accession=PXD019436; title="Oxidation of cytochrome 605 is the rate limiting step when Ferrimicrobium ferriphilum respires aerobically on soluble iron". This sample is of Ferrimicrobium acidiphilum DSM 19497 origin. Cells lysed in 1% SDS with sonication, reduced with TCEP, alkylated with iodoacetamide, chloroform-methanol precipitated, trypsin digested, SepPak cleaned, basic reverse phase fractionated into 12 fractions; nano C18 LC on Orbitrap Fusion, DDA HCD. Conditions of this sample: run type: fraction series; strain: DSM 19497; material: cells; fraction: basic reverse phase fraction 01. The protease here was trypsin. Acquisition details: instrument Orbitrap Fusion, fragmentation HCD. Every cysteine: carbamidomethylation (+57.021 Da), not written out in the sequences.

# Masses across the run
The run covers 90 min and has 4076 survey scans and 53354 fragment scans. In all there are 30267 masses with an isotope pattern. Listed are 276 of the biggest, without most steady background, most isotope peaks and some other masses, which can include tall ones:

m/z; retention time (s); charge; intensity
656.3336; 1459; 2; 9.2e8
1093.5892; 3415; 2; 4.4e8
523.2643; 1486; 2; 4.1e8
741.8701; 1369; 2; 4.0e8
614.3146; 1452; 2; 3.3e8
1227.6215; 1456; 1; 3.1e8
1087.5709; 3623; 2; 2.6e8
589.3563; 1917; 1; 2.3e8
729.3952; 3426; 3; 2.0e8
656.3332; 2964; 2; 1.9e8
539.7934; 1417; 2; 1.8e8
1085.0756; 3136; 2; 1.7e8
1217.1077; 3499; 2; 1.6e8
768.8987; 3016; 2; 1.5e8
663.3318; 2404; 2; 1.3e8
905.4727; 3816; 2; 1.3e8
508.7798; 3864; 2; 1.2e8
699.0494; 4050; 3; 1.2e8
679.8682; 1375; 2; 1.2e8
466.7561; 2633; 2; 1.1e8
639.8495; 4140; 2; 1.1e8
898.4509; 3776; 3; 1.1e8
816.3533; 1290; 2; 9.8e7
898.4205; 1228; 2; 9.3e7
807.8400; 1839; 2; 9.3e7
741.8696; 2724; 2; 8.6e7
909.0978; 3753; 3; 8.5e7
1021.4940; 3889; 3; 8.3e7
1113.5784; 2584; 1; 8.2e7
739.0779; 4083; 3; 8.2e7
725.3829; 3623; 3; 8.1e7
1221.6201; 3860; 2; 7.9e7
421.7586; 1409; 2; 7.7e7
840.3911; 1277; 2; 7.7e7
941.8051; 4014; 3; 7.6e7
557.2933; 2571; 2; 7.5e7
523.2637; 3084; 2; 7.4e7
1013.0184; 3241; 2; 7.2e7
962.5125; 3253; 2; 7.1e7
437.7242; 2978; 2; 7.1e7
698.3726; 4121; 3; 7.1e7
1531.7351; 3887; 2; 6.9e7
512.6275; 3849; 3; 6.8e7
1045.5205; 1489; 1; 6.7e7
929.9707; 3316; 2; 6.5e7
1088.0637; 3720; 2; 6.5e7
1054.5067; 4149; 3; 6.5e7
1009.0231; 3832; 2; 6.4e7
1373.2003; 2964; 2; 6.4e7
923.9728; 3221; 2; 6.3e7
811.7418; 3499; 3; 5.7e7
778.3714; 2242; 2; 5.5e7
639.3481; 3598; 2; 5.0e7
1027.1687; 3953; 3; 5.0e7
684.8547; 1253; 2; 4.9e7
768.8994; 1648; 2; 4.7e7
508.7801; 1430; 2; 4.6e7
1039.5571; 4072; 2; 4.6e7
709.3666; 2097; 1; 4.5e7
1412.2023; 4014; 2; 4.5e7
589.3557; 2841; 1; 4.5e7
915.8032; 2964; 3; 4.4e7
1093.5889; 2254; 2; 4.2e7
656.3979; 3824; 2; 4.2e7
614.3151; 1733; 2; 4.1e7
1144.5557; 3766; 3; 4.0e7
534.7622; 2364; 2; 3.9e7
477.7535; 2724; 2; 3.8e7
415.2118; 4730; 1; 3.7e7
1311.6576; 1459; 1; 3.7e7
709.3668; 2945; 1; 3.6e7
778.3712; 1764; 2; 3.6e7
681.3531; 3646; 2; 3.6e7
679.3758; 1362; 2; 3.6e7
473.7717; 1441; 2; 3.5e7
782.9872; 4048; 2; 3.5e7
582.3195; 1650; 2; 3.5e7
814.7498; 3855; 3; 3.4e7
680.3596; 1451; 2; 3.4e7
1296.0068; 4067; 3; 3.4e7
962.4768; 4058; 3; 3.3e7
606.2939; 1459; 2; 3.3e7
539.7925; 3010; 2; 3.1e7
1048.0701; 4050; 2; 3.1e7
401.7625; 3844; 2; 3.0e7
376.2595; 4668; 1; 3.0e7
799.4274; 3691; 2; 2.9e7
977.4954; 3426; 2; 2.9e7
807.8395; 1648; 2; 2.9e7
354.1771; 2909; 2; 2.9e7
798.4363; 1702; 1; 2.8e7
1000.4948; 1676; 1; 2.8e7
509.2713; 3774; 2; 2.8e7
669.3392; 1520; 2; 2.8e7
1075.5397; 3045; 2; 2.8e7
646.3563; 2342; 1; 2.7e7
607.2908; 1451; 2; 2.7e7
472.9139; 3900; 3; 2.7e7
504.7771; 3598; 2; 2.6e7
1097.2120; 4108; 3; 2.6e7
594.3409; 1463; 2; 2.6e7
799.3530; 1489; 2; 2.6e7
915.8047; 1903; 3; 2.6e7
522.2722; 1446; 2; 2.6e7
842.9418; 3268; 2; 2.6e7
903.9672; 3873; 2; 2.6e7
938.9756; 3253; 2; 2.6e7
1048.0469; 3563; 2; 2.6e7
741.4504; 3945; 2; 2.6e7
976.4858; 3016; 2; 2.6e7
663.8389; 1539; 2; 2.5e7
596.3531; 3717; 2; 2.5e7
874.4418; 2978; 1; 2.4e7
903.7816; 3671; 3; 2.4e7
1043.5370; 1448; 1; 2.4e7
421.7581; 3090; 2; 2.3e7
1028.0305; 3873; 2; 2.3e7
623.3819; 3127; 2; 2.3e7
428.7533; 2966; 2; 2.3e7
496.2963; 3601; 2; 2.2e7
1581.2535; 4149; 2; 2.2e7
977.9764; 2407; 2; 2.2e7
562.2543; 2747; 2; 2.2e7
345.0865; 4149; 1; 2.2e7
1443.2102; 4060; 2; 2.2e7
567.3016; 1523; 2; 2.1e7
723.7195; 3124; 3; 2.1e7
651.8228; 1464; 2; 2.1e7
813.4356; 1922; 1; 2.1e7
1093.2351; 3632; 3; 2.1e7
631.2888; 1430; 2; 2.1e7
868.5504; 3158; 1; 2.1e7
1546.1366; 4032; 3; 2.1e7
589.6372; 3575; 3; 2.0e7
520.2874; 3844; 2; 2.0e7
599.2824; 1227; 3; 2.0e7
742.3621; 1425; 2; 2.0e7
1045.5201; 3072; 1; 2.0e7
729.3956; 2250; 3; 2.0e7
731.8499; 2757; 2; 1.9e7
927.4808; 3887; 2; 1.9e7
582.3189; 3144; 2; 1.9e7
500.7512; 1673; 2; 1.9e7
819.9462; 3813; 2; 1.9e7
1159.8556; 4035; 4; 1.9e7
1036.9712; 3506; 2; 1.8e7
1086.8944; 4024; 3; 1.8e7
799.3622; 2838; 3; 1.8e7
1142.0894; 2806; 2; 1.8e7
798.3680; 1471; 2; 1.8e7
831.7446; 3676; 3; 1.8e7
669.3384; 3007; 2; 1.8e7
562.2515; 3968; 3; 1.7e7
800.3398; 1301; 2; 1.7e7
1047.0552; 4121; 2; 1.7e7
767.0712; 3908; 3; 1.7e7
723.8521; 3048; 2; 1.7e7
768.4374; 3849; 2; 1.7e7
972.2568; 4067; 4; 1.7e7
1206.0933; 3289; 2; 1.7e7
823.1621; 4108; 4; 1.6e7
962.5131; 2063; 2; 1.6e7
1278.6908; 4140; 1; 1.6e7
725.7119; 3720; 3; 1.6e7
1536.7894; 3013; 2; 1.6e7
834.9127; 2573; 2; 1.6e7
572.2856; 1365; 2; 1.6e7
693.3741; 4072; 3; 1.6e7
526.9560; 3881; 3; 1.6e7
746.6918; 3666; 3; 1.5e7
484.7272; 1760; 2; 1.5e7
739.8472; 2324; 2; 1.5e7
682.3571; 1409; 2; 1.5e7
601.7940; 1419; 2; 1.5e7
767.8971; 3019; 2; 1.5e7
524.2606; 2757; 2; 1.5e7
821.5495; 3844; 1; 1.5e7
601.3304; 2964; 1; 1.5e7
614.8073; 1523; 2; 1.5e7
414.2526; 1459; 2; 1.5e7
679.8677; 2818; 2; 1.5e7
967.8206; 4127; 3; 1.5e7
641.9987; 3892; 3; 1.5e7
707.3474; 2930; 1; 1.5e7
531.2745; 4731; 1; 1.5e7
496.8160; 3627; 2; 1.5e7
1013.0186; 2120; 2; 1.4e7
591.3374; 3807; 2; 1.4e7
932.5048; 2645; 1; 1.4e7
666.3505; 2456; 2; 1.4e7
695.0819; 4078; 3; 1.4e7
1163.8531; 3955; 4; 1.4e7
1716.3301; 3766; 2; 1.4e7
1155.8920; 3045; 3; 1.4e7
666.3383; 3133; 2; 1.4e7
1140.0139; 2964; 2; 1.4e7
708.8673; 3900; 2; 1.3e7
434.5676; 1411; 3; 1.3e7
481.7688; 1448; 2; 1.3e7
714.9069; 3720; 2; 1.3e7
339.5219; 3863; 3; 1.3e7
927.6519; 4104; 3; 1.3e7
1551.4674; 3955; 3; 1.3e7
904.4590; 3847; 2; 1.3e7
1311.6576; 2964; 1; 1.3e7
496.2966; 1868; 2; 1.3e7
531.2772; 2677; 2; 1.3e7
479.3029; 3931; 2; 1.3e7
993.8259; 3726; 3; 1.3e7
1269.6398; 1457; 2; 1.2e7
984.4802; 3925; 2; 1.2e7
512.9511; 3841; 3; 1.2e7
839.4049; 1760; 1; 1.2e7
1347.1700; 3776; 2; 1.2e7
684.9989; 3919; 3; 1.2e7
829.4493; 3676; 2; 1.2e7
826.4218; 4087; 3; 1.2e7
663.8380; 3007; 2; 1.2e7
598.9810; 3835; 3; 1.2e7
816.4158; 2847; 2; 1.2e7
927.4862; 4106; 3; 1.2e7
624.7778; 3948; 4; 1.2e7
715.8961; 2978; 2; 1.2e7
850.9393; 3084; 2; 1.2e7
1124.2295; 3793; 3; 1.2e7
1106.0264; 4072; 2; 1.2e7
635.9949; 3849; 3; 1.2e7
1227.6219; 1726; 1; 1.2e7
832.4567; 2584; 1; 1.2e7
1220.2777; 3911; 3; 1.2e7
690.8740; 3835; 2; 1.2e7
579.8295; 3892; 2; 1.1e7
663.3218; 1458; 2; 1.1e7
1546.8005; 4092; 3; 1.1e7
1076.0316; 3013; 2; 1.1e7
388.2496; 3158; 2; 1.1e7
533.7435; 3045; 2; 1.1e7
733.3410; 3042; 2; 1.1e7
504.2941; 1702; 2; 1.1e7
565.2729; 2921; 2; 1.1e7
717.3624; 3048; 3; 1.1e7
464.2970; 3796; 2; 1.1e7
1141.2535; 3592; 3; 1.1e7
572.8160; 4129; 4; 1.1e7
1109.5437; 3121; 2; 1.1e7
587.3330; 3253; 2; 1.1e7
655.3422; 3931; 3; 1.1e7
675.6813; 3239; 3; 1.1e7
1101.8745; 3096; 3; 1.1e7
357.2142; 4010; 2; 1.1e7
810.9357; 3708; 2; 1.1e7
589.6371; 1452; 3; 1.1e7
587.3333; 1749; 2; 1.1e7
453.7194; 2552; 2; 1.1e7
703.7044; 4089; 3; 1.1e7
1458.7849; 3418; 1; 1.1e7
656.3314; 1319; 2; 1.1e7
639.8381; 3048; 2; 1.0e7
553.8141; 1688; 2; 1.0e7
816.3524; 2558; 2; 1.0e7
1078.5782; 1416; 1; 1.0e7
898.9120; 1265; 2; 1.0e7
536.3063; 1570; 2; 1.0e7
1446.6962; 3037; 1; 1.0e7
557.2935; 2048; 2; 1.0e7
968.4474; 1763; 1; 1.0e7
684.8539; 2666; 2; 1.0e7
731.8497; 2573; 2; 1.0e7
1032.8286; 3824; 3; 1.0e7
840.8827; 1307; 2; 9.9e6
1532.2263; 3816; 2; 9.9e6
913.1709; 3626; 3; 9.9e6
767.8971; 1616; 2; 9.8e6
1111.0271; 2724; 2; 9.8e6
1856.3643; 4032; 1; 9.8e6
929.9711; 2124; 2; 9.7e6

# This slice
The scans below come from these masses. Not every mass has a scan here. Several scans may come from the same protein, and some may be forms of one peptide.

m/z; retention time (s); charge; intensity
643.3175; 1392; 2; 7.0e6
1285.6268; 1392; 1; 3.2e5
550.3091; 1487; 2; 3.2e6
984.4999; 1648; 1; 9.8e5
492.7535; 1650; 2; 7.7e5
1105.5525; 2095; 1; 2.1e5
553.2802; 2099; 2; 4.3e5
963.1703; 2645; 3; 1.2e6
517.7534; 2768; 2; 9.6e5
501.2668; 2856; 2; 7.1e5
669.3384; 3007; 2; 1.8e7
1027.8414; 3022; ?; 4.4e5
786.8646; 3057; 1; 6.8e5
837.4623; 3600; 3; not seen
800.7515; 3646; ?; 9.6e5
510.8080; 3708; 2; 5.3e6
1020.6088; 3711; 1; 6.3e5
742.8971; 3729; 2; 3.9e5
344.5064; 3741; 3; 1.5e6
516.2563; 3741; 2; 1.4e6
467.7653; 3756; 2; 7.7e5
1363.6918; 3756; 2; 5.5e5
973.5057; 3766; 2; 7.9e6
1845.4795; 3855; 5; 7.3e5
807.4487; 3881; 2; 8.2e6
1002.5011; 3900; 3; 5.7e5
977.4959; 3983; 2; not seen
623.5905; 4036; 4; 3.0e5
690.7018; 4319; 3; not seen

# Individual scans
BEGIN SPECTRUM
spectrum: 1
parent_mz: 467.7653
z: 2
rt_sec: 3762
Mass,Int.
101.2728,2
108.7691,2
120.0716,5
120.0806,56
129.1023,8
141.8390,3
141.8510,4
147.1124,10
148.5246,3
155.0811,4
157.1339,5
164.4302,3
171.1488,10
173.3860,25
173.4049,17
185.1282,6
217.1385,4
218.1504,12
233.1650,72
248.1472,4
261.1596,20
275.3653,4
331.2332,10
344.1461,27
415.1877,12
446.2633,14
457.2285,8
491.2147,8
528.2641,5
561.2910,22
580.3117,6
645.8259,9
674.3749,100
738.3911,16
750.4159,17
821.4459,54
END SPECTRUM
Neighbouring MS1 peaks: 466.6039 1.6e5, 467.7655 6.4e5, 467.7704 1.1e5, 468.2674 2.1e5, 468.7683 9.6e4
Proposed sequence: LFLDDLAK
ID confidence: firm
Identified fragments: 120.08 [F immonium] | 129.10 [y1-H2O] | 147.11 [y1] | 157.13 [internal-LA-CO] | 185.13 [internal-LA] | 218.15 [y2] | 233.17 [a2] | 261.16 [b2] | 331.23 [y3] | 344.15 [internal-LDD] | 446.26 [y4] | 457.23 [internal-LDDL] | 491.21 [internal-FLDD] | 561.29 [y5] | 674.37 [y6] | 821.45 [y7]

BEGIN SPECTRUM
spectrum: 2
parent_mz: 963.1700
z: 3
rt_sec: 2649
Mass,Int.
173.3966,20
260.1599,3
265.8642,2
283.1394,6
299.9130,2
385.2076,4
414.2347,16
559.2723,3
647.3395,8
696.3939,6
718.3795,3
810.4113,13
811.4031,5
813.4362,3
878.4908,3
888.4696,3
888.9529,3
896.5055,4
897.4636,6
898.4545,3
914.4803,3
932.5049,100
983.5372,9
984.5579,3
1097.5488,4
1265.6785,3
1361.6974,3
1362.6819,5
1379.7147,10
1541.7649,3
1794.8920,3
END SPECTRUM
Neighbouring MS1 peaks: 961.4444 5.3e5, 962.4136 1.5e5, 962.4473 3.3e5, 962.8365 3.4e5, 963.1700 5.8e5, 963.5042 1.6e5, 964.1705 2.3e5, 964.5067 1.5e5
Proposed sequence: no confident match

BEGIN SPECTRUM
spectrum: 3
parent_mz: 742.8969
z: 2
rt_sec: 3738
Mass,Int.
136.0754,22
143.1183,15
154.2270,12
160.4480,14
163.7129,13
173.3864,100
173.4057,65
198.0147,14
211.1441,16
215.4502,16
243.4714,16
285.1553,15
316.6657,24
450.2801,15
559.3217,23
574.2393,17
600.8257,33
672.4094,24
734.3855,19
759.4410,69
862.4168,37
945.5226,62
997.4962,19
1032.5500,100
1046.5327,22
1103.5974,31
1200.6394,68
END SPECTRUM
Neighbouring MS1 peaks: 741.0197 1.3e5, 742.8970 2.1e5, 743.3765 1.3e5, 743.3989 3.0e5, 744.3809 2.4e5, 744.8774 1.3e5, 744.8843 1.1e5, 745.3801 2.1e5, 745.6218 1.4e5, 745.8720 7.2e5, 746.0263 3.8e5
Proposed sequence: IGNPASWSLALEAR
ID confidence: firm
Identified fragments: 143.12 [a2] | 285.16 [b3] | 559.32 [y5] | 600.83 [y11²⁺] | 672.41 [y6] | 734.39 [prec-NH3²⁺] | 759.44 [y7] | 945.52 [y8] | 997.50 [b10] | 1032.55 [y9] | 1103.60 [y10] | 1200.64 [y11]

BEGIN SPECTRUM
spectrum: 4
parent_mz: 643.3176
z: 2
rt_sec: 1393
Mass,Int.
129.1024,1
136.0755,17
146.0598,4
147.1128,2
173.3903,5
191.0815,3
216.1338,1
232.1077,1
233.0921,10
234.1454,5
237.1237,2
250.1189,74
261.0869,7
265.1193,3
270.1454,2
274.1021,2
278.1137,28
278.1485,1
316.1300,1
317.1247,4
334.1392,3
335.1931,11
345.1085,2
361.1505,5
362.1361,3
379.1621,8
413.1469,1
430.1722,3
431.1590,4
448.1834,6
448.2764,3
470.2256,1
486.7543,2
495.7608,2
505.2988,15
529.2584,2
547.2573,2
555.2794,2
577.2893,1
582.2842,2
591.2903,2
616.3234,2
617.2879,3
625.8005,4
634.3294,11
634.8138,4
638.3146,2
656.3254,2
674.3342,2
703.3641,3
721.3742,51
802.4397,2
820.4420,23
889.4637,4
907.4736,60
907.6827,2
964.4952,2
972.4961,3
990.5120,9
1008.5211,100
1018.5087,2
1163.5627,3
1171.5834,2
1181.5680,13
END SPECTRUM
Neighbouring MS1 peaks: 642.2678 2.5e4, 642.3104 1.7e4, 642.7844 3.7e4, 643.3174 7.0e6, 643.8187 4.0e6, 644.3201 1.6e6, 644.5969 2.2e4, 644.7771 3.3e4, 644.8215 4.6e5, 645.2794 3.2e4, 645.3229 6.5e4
Proposed sequence: NYTSVSEGLTSK
ID confidence: firm
Identified fragments: 129.10 [y1-H2O] | 136.08 [Y immonium] | 147.11 [y1] | 216.13 [y2-H2O] | 234.15 [y2] | 237.12 [internal-YT-CO] | 250.12 [a2] | 261.09 [b2-NH3] | 265.12 [internal-YT] | 274.10 [internal-SEG] | 278.11 [b2] | 335.19 [y3] | 361.15 [b3-H2O] | 362.14 [b3-NH3] | 379.16 [b3] | 448.18 [b4-H2O] | 448.28 [y4] | 495.76 [y10-H2O²⁺] | 505.30 [y5] | 577.29 [y11-H2O²⁺] | 703.36 [y7-H2O] | 721.37 [y7] | 820.44 [y8] | 889.46 [y9-H2O] | 907.47 [y9] | 990.51 [y10-H2O] | 1008.52 [y10] | 1171.58 [y11]

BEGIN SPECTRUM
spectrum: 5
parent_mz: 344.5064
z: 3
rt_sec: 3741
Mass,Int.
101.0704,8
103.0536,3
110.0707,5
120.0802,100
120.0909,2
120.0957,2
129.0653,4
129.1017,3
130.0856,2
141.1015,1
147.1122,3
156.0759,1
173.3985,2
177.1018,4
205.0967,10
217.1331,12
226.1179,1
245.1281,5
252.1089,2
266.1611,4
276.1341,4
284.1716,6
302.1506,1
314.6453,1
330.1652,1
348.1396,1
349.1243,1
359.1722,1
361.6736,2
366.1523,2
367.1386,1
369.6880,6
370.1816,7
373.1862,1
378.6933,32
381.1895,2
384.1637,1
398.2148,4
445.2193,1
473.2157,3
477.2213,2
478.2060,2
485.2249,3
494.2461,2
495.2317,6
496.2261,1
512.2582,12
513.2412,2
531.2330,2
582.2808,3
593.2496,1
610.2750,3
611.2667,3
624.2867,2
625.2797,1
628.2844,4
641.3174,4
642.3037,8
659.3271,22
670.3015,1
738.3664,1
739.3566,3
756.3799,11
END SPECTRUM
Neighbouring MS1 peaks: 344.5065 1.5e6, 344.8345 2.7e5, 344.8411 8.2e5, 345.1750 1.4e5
Proposed sequence: FGAPFNNHK
ID confidence: firm
Identified fragments: 101.07 [internal-GA-CO] | 110.07 [H immonium] | 120.08 [F immonium] | 129.07 [internal-GA] | 129.10 [y1-H2O] | 130.09 [y1-NH3] | 147.11 [y1] | 177.10 [a2] | 205.10 [b2] | 217.13 [internal-PF-CO] | 226.12 [internal-GAP] | 245.13 [internal-PF] | 252.11 [internal-NH] | 266.16 [y2-H2O] | 276.13 [b3] | 284.17 [y2] | 330.17 [y5²⁺] | 359.17 [internal-PFN] | 366.15 [internal-NNH] | 370.18 [y6-NH3²⁺] | 373.19 [b4] | 378.69 [y6²⁺] | 381.19 [y3-NH3] | 398.21 [y3] | 473.22 [internal-PFNN] | 494.25 [y4-H2O] | 495.23 [y4-NH3] | 512.26 [y4] | 610.28 [internal-PFNNH] | 642.30 [y5-NH3] | 659.33 [y5] | 739.36 [y6-NH3] | 756.38 [y6]

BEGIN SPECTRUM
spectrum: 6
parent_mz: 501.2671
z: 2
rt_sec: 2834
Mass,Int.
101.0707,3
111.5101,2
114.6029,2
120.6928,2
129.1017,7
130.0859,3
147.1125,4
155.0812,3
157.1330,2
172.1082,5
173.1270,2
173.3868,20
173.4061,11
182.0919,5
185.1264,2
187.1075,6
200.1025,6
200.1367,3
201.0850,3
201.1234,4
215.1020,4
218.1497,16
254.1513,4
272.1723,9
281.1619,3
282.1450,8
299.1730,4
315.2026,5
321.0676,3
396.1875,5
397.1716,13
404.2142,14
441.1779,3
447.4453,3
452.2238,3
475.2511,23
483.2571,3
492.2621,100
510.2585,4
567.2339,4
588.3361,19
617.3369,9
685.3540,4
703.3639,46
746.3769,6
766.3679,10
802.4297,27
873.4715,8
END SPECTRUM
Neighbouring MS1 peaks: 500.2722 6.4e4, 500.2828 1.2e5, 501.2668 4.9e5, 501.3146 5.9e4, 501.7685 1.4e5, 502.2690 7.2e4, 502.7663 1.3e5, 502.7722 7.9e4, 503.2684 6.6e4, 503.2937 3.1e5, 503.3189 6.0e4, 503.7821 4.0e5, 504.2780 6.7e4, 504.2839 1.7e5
Proposed sequence: QAVDLAGEAK
ID confidence: firm
Identified fragments: 101.07 [a1] | 129.10 [y1-H2O] | 130.09 [y1-NH3] | 147.11 [y1] | 157.13 [internal-LA-CO] | 172.11 [a2] | 182.09 [b2-H2O] | 185.13 [internal-LA] | 187.11 [internal-VD-CO] | 200.10 [b2] | 201.09 [internal-EA] | 201.12 [y2-NH3] | 215.10 [internal-VD] | 218.15 [y2] | 281.16 [b3-H2O] | 282.15 [b3-NH3] | 299.17 [b3] | 396.19 [b4-H2O] | 397.17 [b4-NH3] | 404.21 [y4] | 475.25 [y5] | 492.26 [prec-H2O²⁺] | 510.26 [b5-NH3] | 588.34 [y6] | 685.35 [y7-H2O] | 703.36 [y7] | 766.37 [b8-H2O] | 802.43 [y8] | 873.47 [y9]

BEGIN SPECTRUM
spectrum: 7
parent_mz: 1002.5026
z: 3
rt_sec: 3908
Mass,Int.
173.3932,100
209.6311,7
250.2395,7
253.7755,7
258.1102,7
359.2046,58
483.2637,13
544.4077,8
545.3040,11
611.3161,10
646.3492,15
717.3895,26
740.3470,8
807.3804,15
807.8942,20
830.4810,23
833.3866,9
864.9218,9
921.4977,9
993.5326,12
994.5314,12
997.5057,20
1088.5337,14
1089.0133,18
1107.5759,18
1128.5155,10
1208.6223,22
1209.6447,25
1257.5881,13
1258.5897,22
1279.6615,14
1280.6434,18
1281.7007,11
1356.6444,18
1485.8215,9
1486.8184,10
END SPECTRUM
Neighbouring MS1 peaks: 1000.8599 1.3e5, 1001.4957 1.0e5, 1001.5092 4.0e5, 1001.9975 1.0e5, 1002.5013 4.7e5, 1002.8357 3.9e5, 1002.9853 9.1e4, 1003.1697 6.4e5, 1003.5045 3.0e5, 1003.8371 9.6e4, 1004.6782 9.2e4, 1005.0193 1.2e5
Proposed sequence: AGASPVGAESGLMEVQELATNYLATSVPSR
ID confidence: firm
Identified fragments: 258.11 [internal-QE] | 359.20 [y3] | 483.26 [b6] | 545.30 [y5] | 611.32 [b8] | 646.35 [y6] | 717.39 [y7] | 740.35 [b9] | 830.48 [y8] | 993.53 [y9] | 994.53 [y9 13C] | 997.51 [b12] | 1107.58 [y10] | 1128.52 [b13] | 1208.62 [y11] | 1257.59 [b14] | 1279.66 [y12] | 1356.64 [b15]

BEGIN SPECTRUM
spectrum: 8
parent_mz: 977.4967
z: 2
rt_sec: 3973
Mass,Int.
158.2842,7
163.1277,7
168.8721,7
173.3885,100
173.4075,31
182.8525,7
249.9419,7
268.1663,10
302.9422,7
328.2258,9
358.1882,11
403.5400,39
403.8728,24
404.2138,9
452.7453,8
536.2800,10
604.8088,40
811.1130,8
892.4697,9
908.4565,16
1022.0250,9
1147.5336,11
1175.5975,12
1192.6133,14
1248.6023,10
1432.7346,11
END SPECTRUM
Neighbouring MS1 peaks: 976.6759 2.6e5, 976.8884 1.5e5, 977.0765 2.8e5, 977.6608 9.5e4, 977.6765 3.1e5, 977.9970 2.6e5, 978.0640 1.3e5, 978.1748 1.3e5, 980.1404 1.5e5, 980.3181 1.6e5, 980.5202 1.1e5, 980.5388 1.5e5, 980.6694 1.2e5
Proposed sequence: no confident match

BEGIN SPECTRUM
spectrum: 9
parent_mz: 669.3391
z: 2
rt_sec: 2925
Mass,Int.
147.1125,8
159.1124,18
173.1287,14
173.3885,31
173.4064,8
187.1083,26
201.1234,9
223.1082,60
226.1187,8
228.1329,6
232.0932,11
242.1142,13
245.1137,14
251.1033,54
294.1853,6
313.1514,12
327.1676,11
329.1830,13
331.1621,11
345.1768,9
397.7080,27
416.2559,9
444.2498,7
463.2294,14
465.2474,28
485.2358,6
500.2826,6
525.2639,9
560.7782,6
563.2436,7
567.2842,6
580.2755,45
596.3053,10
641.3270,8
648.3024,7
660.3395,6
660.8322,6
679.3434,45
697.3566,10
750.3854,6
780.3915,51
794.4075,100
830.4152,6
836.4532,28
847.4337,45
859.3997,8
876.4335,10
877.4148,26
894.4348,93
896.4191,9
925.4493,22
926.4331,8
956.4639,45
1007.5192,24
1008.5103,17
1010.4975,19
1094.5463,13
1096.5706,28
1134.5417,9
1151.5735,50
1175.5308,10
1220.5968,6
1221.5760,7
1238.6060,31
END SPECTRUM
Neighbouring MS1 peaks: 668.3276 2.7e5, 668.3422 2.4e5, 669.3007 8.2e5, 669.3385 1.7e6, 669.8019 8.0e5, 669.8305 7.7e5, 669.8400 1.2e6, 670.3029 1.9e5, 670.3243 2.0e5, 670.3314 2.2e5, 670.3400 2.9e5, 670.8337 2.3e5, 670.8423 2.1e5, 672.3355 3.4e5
Proposed sequence: VSGSLNTVDGNFK
ID confidence: firm
Identified fragments: 147.11 [y1] | 159.11 [a2] | 173.13 [internal-SL-CO] | 187.11 [b2] | 201.12 [internal-SL] | 226.12 [b3-H2O] | 228.13 [internal-LN] | 232.09 [internal-SGS] | 294.19 [y2] | 313.15 [b4-H2O] | 329.18 [internal-LNT] | 331.16 [b4] | 345.18 [internal-SGSL] | 444.25 [b5] | 465.25 [y4] | 563.24 [y5-NH3] | 567.28 [y11-H2O²⁺] | 580.28 [y5] | 641.33 [b7-H2O] | 660.34 [prec-H2O²⁺] | 660.83 [prec-NH3²⁺] | 679.34 [y6] | 780.39 [y7] | 877.41 [y8-NH3] | 894.43 [y8] | 1007.52 [y9] | 1094.55 [y10] | 1134.54 [y11-NH3] | 1151.57 [y11] | 1220.60 [y12-H2O] | 1221.58 [y12-NH3] | 1238.61 [y12]

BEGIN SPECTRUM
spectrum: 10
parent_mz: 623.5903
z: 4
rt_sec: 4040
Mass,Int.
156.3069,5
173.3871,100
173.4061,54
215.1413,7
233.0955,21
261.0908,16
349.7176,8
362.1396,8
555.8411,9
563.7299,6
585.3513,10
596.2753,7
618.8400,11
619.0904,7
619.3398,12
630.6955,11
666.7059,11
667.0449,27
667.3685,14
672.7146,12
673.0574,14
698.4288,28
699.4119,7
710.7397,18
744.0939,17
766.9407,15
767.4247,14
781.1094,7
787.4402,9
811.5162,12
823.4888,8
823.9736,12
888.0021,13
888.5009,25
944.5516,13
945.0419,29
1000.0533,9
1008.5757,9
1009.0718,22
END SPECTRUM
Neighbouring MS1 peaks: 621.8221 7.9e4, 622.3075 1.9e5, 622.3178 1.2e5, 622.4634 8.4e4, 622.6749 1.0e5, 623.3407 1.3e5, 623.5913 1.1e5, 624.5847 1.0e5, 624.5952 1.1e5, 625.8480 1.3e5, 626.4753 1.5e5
Proposed sequence: METLQLEIHDGIGELILNRPAK via the M+1 peak
ID confidence: firm
Identified fragments: 233.10 [a2] | 261.09 [b2] | 349.72 [y6²⁺] | 362.14 [b3] | 555.84 [y10²⁺] | 585.35 [y5] | 618.84 [prec-H2O⁴⁺] | 619.09 [prec-NH3⁴⁺] | 619.34 [prec-NH3⁴⁺ 13C] | 672.71 [y18³⁺] | 698.43 [y6] | 744.09 [y20³⁺] | 766.94 [y14²⁺] | 811.52 [y7] | 823.49 [y15²⁺] | 888.00 [y16²⁺] | 888.50 [y16²⁺ 13C] | 944.55 [y17²⁺] | 1000.05 [y18-NH3²⁺] | 1008.58 [y18²⁺] | 1009.07 [y18²⁺ 13C]

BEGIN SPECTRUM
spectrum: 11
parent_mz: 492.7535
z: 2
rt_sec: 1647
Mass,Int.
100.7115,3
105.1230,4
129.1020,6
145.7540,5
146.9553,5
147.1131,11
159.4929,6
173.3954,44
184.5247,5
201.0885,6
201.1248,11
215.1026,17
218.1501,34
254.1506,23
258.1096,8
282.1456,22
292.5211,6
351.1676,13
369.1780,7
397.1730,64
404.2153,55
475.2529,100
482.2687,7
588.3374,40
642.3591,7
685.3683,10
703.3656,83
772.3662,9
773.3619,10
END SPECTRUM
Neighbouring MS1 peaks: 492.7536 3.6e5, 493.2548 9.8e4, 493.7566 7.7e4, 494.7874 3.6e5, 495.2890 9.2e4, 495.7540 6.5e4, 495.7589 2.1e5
Relative to scan 6, this peptide measures about 17.03 Da lighter. The peaks in common include scan 6's y1, y2, y4, y5, y6 and y7. Moved by the same mass: scan 6's b3 to 282.15.
Proposed sequence: [-17.0265]-QAVDLAGEAK
ID confidence: firm
Identified fragments: 129.10 [y1-H2O] | 147.11 [y1] | 201.09 [internal-EA] | 201.12 [y2-NH3] | 215.10 [internal-VD] | 218.15 [y2] | 254.15 [a3] | 258.11 [internal-AGE] | 282.15 [b3] | 369.18 [a4] | 397.17 [b4] | 404.22 [y4] | 475.25 [y5] | 588.34 [y6] | 703.37 [y7]

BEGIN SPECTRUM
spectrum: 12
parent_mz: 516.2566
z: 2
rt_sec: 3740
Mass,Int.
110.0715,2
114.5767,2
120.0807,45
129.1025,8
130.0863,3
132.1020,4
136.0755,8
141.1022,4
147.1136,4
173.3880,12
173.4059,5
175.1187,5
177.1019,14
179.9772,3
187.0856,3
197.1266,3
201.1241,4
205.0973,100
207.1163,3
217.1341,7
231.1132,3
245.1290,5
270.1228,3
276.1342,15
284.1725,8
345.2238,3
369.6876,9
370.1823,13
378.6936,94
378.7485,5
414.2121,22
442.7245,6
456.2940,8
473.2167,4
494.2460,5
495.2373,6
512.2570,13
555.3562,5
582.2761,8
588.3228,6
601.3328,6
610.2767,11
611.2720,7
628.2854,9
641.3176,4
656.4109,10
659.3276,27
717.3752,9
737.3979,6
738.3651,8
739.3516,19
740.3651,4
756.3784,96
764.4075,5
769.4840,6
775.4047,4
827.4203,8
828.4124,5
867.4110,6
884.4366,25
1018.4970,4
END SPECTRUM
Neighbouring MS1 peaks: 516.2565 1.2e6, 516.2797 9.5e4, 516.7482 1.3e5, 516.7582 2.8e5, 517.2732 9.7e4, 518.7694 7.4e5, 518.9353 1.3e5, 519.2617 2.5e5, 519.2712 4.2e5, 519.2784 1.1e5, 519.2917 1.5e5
Same neutral mass as scan 5, at another charge and at about the same time. Recurring here: scan 5's b2, b3, y1, y2, y4, y5, y6 and y6²⁺.
Proposed sequence: FGAPFNNHK
ID confidence: firm
Identified fragments: 110.07 [H immonium] | 120.08 [F immonium] | 129.10 [y1-H2O] | 130.09 [y1-NH3] | 147.11 [y1] | 177.10 [a2] | 187.09 [b2-H2O] | 205.10 [b2] | 217.13 [internal-PF-CO] | 245.13 [internal-PF] | 276.13 [b3] | 284.17 [y2] | 370.18 [y6-NH3²⁺] | 378.69 [y6²⁺] | 414.21 [y7²⁺] | 442.72 [y8²⁺] | 473.22 [internal-PFNN] | 494.25 [y4-H2O] | 495.24 [y4-NH3] | 512.26 [y4] | 610.28 [internal-PFNNH] | 659.33 [y5] | 739.35 [y6-NH3] | 756.38 [y6] | 827.42 [y7] | 867.41 [y8-NH3] | 884.44 [y8]

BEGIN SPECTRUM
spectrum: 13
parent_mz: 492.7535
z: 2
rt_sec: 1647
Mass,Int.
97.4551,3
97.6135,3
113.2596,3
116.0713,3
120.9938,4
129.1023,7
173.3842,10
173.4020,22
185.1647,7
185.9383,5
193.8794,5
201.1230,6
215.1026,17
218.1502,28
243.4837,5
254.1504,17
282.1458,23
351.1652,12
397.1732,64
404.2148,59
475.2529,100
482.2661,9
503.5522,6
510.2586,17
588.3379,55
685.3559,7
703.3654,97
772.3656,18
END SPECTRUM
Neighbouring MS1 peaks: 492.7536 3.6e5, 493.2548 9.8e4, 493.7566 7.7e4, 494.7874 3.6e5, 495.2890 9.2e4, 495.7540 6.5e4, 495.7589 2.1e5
Same precursor as scan 11 and at about the same time. Recurring here: that scan's b3, b4, y2, y4, y5, y6 and y7.
Proposed sequence: [-17.0265]-QAVDLAGEAK
ID confidence: firm
Identified fragments: 129.10 [y1-H2O] | 201.12 [y2-NH3] | 215.10 [internal-VD] | 218.15 [y2] | 254.15 [a3] | 282.15 [b3] | 397.17 [b4] | 404.21 [y4] | 475.25 [y5] | 482.27 [a5] | 510.26 [b5] | 588.34 [y6] | 685.36 [y7-H2O] | 703.37 [y7]

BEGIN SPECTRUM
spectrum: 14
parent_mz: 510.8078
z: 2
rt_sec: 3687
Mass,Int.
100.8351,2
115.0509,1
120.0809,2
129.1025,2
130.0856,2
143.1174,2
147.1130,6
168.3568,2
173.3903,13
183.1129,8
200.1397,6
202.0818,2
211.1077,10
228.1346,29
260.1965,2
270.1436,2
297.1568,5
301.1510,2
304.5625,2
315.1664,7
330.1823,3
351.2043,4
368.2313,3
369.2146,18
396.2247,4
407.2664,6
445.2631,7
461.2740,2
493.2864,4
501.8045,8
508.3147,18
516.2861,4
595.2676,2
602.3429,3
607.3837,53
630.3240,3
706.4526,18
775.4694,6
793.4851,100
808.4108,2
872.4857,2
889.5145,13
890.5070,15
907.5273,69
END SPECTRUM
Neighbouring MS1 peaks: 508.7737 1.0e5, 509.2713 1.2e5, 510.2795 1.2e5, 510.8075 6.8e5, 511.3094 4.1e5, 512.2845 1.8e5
Proposed sequence: INSVVTFLK
ID confidence: firm
Identified fragments: 120.08 [F immonium] | 129.10 [y1-H2O] | 130.09 [y1-NH3] | 147.11 [y1] | 200.14 [a2] | 202.08 [internal-NS] | 211.11 [b2-NH3] | 228.13 [b2] | 260.20 [y2] | 297.16 [b3-H2O] | 301.15 [internal-NSV] | 315.17 [b3] | 396.22 [b4-H2O] | 407.27 [y3] | 445.26 [y8-H2O²⁺] | 461.27 [internal-VTFL] | 501.80 [prec-H2O²⁺] | 508.31 [y4] | 607.38 [y5] | 706.45 [y6] | 775.47 [y7-H2O] | 793.49 [y7] | 889.51 [y8-H2O] | 890.51 [y8-NH3] | 907.53 [y8]

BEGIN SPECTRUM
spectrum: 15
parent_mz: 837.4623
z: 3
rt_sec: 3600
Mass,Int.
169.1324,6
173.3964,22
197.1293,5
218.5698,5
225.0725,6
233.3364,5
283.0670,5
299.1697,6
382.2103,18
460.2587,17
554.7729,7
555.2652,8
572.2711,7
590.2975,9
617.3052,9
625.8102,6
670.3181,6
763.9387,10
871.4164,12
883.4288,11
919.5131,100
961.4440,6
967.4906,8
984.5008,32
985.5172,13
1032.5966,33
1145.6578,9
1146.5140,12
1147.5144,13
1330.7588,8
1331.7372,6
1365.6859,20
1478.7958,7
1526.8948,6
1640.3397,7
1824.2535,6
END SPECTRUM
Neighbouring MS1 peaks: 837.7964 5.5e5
Proposed sequence: SEGAQVGELLPVGQILPTSTSVSLK
ID confidence: good
Identified fragments: 169.13 [internal-PV-CO] | 197.13 [internal-PV] | 299.17 [internal-AQV] | 382.21 [internal-PVGQ] | 460.26 [y9²⁺] | 572.27 [b6] | 763.94 [y15²⁺] | 871.42 [b9] | 919.51 [y9] | 967.49 [b10-NH3] | 984.50 [b10] | 1032.60 [y10] | 1145.66 [y11] | 1330.76 [y13] | 1365.69 [b14] | 1478.80 [b15] | 1526.89 [y15]

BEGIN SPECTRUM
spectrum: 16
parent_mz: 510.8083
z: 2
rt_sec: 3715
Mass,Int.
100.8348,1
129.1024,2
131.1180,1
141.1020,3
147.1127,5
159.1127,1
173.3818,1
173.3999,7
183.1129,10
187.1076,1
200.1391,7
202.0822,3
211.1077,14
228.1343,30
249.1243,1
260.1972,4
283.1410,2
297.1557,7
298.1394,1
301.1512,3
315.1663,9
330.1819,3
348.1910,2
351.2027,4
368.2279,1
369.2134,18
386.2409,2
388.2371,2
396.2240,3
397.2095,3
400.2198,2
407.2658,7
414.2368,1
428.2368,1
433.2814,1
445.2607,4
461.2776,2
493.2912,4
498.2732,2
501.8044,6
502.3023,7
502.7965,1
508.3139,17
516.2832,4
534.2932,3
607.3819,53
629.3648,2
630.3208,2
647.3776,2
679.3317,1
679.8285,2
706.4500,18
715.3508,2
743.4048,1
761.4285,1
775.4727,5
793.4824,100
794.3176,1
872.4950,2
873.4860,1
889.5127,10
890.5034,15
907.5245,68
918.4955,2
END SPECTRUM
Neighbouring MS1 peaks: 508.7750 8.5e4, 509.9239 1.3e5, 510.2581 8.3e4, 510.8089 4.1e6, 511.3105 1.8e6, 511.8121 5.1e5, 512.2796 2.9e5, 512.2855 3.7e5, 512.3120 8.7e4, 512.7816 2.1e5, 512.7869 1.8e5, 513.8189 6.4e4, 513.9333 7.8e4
Same precursor as scan 14 and at about the same time. Recurring here: that scan's y1, y2, y3, y4, y5, y6, y7 and y8.
Proposed sequence: INSVVTFLK
ID confidence: firm
Identified fragments: 129.10 [y1-H2O] | 147.11 [y1] | 159.11 [internal-SV-CO] | 187.11 [internal-SV] | 200.14 [a2] | 202.08 [internal-NS] | 211.11 [b2-NH3] | 228.13 [b2] | 249.12 [internal-TF] | 260.20 [y2] | 283.14 [internal-NSV-H2O] | 297.16 [b3-H2O] | 298.14 [b3-NH3] | 301.15 [internal-NSV] | 315.17 [b3] | 330.18 [internal-VTF-H2O] | 348.19 [internal-VTF] | 386.24 [a4] | 388.24 [y7-H2O²⁺] | 396.22 [b4-H2O] | 397.21 [b4-NH3] | 400.22 [internal-NSVV] | 407.27 [y3] | 414.24 [b4] | 445.26 [y8-H2O²⁺] | 461.28 [internal-VTFL] | 501.80 [prec-H2O²⁺] | 502.30 [prec-H2O²⁺ 13C] | 508.31 [y4] | 607.38 [y5] | 706.45 [y6] | 743.40 [b7-H2O] | 775.47 [y7-H2O] | 793.48 [y7] | 889.51 [y8-H2O] | 890.50 [y8-NH3] | 907.52 [y8]

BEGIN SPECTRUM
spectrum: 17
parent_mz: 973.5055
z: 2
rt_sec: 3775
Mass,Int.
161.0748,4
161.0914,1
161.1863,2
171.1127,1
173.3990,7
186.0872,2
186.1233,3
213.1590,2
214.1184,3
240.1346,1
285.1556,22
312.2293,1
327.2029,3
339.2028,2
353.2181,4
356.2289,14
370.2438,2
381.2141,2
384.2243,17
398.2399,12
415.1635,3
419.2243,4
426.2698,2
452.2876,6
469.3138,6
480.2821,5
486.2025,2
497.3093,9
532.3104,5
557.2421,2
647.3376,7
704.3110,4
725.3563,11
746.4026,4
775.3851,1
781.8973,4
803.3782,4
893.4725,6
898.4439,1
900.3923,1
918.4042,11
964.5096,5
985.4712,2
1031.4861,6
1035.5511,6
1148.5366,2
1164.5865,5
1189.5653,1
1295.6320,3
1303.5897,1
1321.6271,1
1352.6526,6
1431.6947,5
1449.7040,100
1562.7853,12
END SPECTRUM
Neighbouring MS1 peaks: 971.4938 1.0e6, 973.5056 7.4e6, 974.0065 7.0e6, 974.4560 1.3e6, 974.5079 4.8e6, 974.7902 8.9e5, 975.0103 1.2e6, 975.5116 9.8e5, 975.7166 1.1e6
Proposed sequence: VANVLPGMEAAFVDIGTNK
ID confidence: firm
Identified fragments: 171.11 [b2] | 186.09 [internal-AN] | 186.12 [internal-NV-CO] | 213.16 [internal-VL] | 214.12 [internal-NV] | 285.16 [b3] | 327.20 [internal-NVL] | 356.23 [a4] | 384.22 [b4] | 398.24 [internal-ANVL] | 415.16 [internal-PGME] | 419.22 [y4] | 469.31 [a5] | 480.28 [b5-NH3] | 486.20 [internal-PGMEA] | 497.31 [b5] | 532.31 [y5] | 557.24 [internal-PGMEAA] | 647.34 [y6] | 725.36 [y14²⁺] | 746.40 [y7] | 781.90 [y15²⁺] | 893.47 [y8] | 964.51 [y9] | 1035.55 [y10] | 1164.59 [y11] | 1295.63 [y12] | 1352.65 [y13] | 1431.69 [y14-H2O] | 1449.70 [y14] | 1562.79 [y15]

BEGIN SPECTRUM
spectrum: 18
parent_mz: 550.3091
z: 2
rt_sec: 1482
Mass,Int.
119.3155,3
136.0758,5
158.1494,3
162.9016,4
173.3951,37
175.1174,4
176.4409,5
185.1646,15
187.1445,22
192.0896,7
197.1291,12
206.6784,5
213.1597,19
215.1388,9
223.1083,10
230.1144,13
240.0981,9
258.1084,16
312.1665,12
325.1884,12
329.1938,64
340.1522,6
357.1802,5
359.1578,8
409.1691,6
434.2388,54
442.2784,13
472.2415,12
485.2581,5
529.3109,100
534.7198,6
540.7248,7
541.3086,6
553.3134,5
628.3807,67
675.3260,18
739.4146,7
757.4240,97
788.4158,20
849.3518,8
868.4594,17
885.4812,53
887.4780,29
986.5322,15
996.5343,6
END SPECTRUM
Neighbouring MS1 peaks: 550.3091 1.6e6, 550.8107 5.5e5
Proposed sequence: LTQEVSLPGR
ID confidence: firm
Identified fragments: 175.12 [y1] | 187.14 [a2] | 197.13 [b2-H2O] | 215.14 [b2] | 230.11 [internal-TQ] | 240.10 [internal-QE-H2O] | 258.11 [internal-QE] | 312.17 [y3-NH3] | 325.19 [b3-H2O] | 329.19 [y3] | 357.18 [internal-QEV] | 359.16 [internal-TQE] | 434.24 [y8-H2O²⁺] | 442.28 [y4] | 472.24 [b4] | 485.26 [y9-NH3²⁺] | 529.31 [y5] | 541.31 [prec-H2O²⁺] | 628.38 [y6] | 739.41 [y7-H2O] | 757.42 [y7] | 868.46 [y8-NH3] | 885.48 [y8] | 986.53 [y9]

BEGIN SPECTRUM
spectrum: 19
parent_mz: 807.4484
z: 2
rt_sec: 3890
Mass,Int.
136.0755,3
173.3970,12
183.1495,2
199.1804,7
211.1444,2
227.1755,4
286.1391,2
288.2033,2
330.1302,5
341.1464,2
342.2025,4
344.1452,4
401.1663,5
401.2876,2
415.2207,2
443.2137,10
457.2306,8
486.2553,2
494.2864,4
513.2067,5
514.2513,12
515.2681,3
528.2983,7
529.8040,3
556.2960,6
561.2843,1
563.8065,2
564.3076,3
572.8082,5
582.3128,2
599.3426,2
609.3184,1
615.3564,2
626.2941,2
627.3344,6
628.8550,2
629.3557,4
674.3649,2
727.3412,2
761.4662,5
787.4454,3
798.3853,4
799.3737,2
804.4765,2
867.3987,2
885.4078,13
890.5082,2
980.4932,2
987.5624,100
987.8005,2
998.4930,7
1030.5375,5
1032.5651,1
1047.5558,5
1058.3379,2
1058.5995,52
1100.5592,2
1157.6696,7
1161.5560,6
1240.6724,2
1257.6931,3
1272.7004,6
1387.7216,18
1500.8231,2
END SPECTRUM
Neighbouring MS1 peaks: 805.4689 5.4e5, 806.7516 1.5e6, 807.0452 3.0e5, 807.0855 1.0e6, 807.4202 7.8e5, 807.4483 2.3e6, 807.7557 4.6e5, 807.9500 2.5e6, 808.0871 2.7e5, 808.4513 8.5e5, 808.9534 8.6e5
Proposed sequence: ILDDVAPEGFGVILR
ID confidence: firm
Identified fragments: 199.18 [a2] | 227.18 [b2] | 286.14 [internal-DVA] | 288.20 [y2] | 330.13 [internal-DDV] | 342.20 [b3] | 344.15 [internal-LDD] | 401.17 [internal-DDVA] | 401.29 [y3] | 443.21 [internal-LDDV] | 457.23 [b4] | 494.29 [y9²⁺] | 529.80 [y10²⁺] | 556.30 [b5] | 599.34 [a6] | 609.32 [b6-H2O] | 627.33 [b6] | 761.47 [y7] | 890.51 [y8] | 987.56 [y9] | 1058.60 [y10] | 1157.67 [y11] | 1272.70 [y12] | 1387.72 [y13]

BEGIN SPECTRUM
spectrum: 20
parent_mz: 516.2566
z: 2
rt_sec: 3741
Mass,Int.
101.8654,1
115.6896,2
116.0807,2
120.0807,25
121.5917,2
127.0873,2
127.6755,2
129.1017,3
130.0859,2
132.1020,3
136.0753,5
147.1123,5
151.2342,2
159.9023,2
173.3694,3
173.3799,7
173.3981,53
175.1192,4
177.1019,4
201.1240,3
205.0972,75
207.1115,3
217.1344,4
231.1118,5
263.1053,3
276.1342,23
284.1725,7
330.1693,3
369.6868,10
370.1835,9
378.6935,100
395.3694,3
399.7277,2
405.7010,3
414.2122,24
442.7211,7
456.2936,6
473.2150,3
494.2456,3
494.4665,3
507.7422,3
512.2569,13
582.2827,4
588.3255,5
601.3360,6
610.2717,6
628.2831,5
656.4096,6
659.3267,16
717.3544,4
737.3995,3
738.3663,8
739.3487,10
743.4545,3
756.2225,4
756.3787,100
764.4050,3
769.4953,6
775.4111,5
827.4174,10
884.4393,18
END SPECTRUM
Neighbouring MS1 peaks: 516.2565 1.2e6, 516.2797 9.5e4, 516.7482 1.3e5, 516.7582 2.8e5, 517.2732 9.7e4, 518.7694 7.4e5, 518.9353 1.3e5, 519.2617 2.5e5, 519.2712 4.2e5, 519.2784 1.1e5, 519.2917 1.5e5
The same precursor as scan 12 and at about the same time. Recurring here: that scan's y4, y5, y6, y6²⁺, y7, y7²⁺, y8 and y8²⁺.
Proposed sequence: FGAPFNNHK
ID confidence: firm
Identified fragments: 120.08 [F immonium] | 129.10 [y1-H2O] | 130.09 [y1-NH3] | 147.11 [y1] | 177.10 [a2] | 205.10 [b2] | 276.13 [b3] | 284.17 [y2] | 330.17 [y5²⁺] | 370.18 [y6-NH3²⁺] | 378.69 [y6²⁺] | 405.70 [y7-NH3²⁺] | 414.21 [y7²⁺] | 442.72 [y8²⁺] | 473.22 [internal-PFNN] | 494.25 [y4-H2O] | 507.74 [prec-NH3²⁺] | 512.26 [y4] | 610.27 [internal-PFNNH] | 659.33 [y5] | 739.35 [y6-NH3] | 756.38 [y6] | 827.42 [y7] | 884.44 [y8]

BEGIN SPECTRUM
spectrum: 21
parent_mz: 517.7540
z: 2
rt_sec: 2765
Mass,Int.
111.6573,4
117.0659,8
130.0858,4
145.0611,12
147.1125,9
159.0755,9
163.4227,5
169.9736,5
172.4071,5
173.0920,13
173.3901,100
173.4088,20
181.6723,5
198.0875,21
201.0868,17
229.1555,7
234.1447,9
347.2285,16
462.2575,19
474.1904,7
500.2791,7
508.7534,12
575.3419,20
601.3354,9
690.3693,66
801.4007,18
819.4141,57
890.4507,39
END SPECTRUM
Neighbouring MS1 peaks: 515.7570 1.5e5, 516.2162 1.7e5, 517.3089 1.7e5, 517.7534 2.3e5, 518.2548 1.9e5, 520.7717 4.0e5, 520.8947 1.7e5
Proposed sequence: GSAEDIDLSK
ID confidence: firm
Identified fragments: 117.07 [a2] | 130.09 [y1-NH3] | 145.06 [b2] | 147.11 [y1] | 159.08 [internal-SA] | 173.09 [internal-AE-CO] | 198.09 [b3-H2O] | 201.09 [internal-AE] | 234.14 [y2] | 347.23 [y3] | 462.26 [y4] | 508.75 [prec-H2O²⁺] | 575.34 [y5] | 690.37 [y6] | 801.40 [y7-H2O] | 819.41 [y7] | 890.45 [y8]

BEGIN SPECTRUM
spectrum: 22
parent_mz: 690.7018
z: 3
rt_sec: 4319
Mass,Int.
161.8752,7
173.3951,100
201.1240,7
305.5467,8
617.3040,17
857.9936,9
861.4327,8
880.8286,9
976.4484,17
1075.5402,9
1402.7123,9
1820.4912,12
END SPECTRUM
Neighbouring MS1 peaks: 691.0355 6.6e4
Proposed sequence: DIGGIIVIDVVDMIEAQNR
ID confidence: good
Identified fragments: 201.12 [a2] | 617.30 [y5] | 861.43 [y7] | 976.45 [y8] | 1075.54 [y9] | 1402.71 [y12]

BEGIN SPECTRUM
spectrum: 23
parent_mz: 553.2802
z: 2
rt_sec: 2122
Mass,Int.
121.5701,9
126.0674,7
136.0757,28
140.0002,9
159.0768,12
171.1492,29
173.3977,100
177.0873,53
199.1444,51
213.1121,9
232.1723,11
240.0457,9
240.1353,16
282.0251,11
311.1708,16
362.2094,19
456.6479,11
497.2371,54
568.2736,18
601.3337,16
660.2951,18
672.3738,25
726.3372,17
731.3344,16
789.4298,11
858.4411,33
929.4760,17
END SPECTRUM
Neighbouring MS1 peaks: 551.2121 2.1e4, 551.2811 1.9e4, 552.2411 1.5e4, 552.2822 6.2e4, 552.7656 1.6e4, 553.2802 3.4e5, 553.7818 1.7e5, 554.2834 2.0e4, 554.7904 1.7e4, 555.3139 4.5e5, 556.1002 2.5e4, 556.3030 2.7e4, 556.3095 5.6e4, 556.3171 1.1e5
Proposed sequence: VVYPAAAADASA
ID confidence: firm
Identified fragments: 136.08 [Y immonium] | 159.08 [y2-H2O] | 171.15 [a2] | 177.09 [y2] | 199.14 [b2] | 240.14 [internal-PAA] | 311.17 [internal-PAAA] | 362.21 [b3] | 497.24 [internal-PAAAAD] | 601.33 [b6] | 672.37 [b7] | 726.34 [y9-H2O] | 858.44 [b9] | 929.48 [b10]

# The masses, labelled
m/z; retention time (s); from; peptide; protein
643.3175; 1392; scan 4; NYTSVSEGLTSK; livK
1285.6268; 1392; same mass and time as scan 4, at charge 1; NYTSVSEGLTSK; livK
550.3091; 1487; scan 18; LTQEVSLPGR; rng
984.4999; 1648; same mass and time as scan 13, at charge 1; [-17.0265]-QAVDLAGEAK; yveA1
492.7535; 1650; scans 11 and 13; [-17.0265]-QAVDLAGEAK; yveA1
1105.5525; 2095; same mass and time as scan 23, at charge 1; VVYPAAAADASA; livK
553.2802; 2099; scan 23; VVYPAAAADASA; livK
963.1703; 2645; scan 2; unknown; -
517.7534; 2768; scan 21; GSAEDIDLSK; ileS
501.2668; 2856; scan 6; QAVDLAGEAK; yveA1
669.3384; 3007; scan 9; VSGSLNTVDGNFK; livK
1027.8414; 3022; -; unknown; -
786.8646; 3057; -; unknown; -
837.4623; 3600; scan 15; SEGAQVGELLPVGQILPTSTSVSLK; livK
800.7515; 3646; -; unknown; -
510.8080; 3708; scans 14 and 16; INSVVTFLK; yveA1
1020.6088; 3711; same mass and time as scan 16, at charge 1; INSVVTFLK; yveA1
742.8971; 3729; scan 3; IGNPASWSLALEAR; thrC
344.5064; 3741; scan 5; FGAPFNNHK; yveA1
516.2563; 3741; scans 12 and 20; FGAPFNNHK; yveA1
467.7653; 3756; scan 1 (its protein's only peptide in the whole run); LFLDDLAK; sigA (rests on one peptide)
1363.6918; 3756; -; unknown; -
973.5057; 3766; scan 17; VANVLPGMEAAFVDIGTNK; rng
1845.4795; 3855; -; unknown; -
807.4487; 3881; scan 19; ILDDVAPEGFGVILR; rng
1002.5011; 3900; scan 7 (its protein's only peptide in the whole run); AGASPVGAESGLMEVQELATNYLATSVPSR; algC (rests on one peptide)
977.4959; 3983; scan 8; unknown; -
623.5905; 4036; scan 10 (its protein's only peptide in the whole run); METLQLEIHDGIGELILNRPAK via the M+1 peak; echA81 (rests on one peptide)
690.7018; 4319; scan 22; DIGGIIVIDVVDMIEAQNR; rng

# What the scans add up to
- Scans 4, 9, 15 and 23: 4 peptides of Leucine-specific-binding protein (livK, A0A0D8FQH3). These scans cover residues 304-315, 365-377 and 380-416 of its 421 residues.
- Scans 5, 6, 11, 12, 13, 14, 16 and 20: 3 peptides of Aspartate-proton symporter (yveA1, A0A0D8FWH4). These scans cover residues 158-166, 221-230 and 483-491 of its 549 residues.
- Scans 17, 18, 19 and 22: 4 peptides of Ribonuclease G (rng, A0A0D8FY37). These scans cover residues 148-166, 217-226, 254-268 and 439-457 of its 521 residues.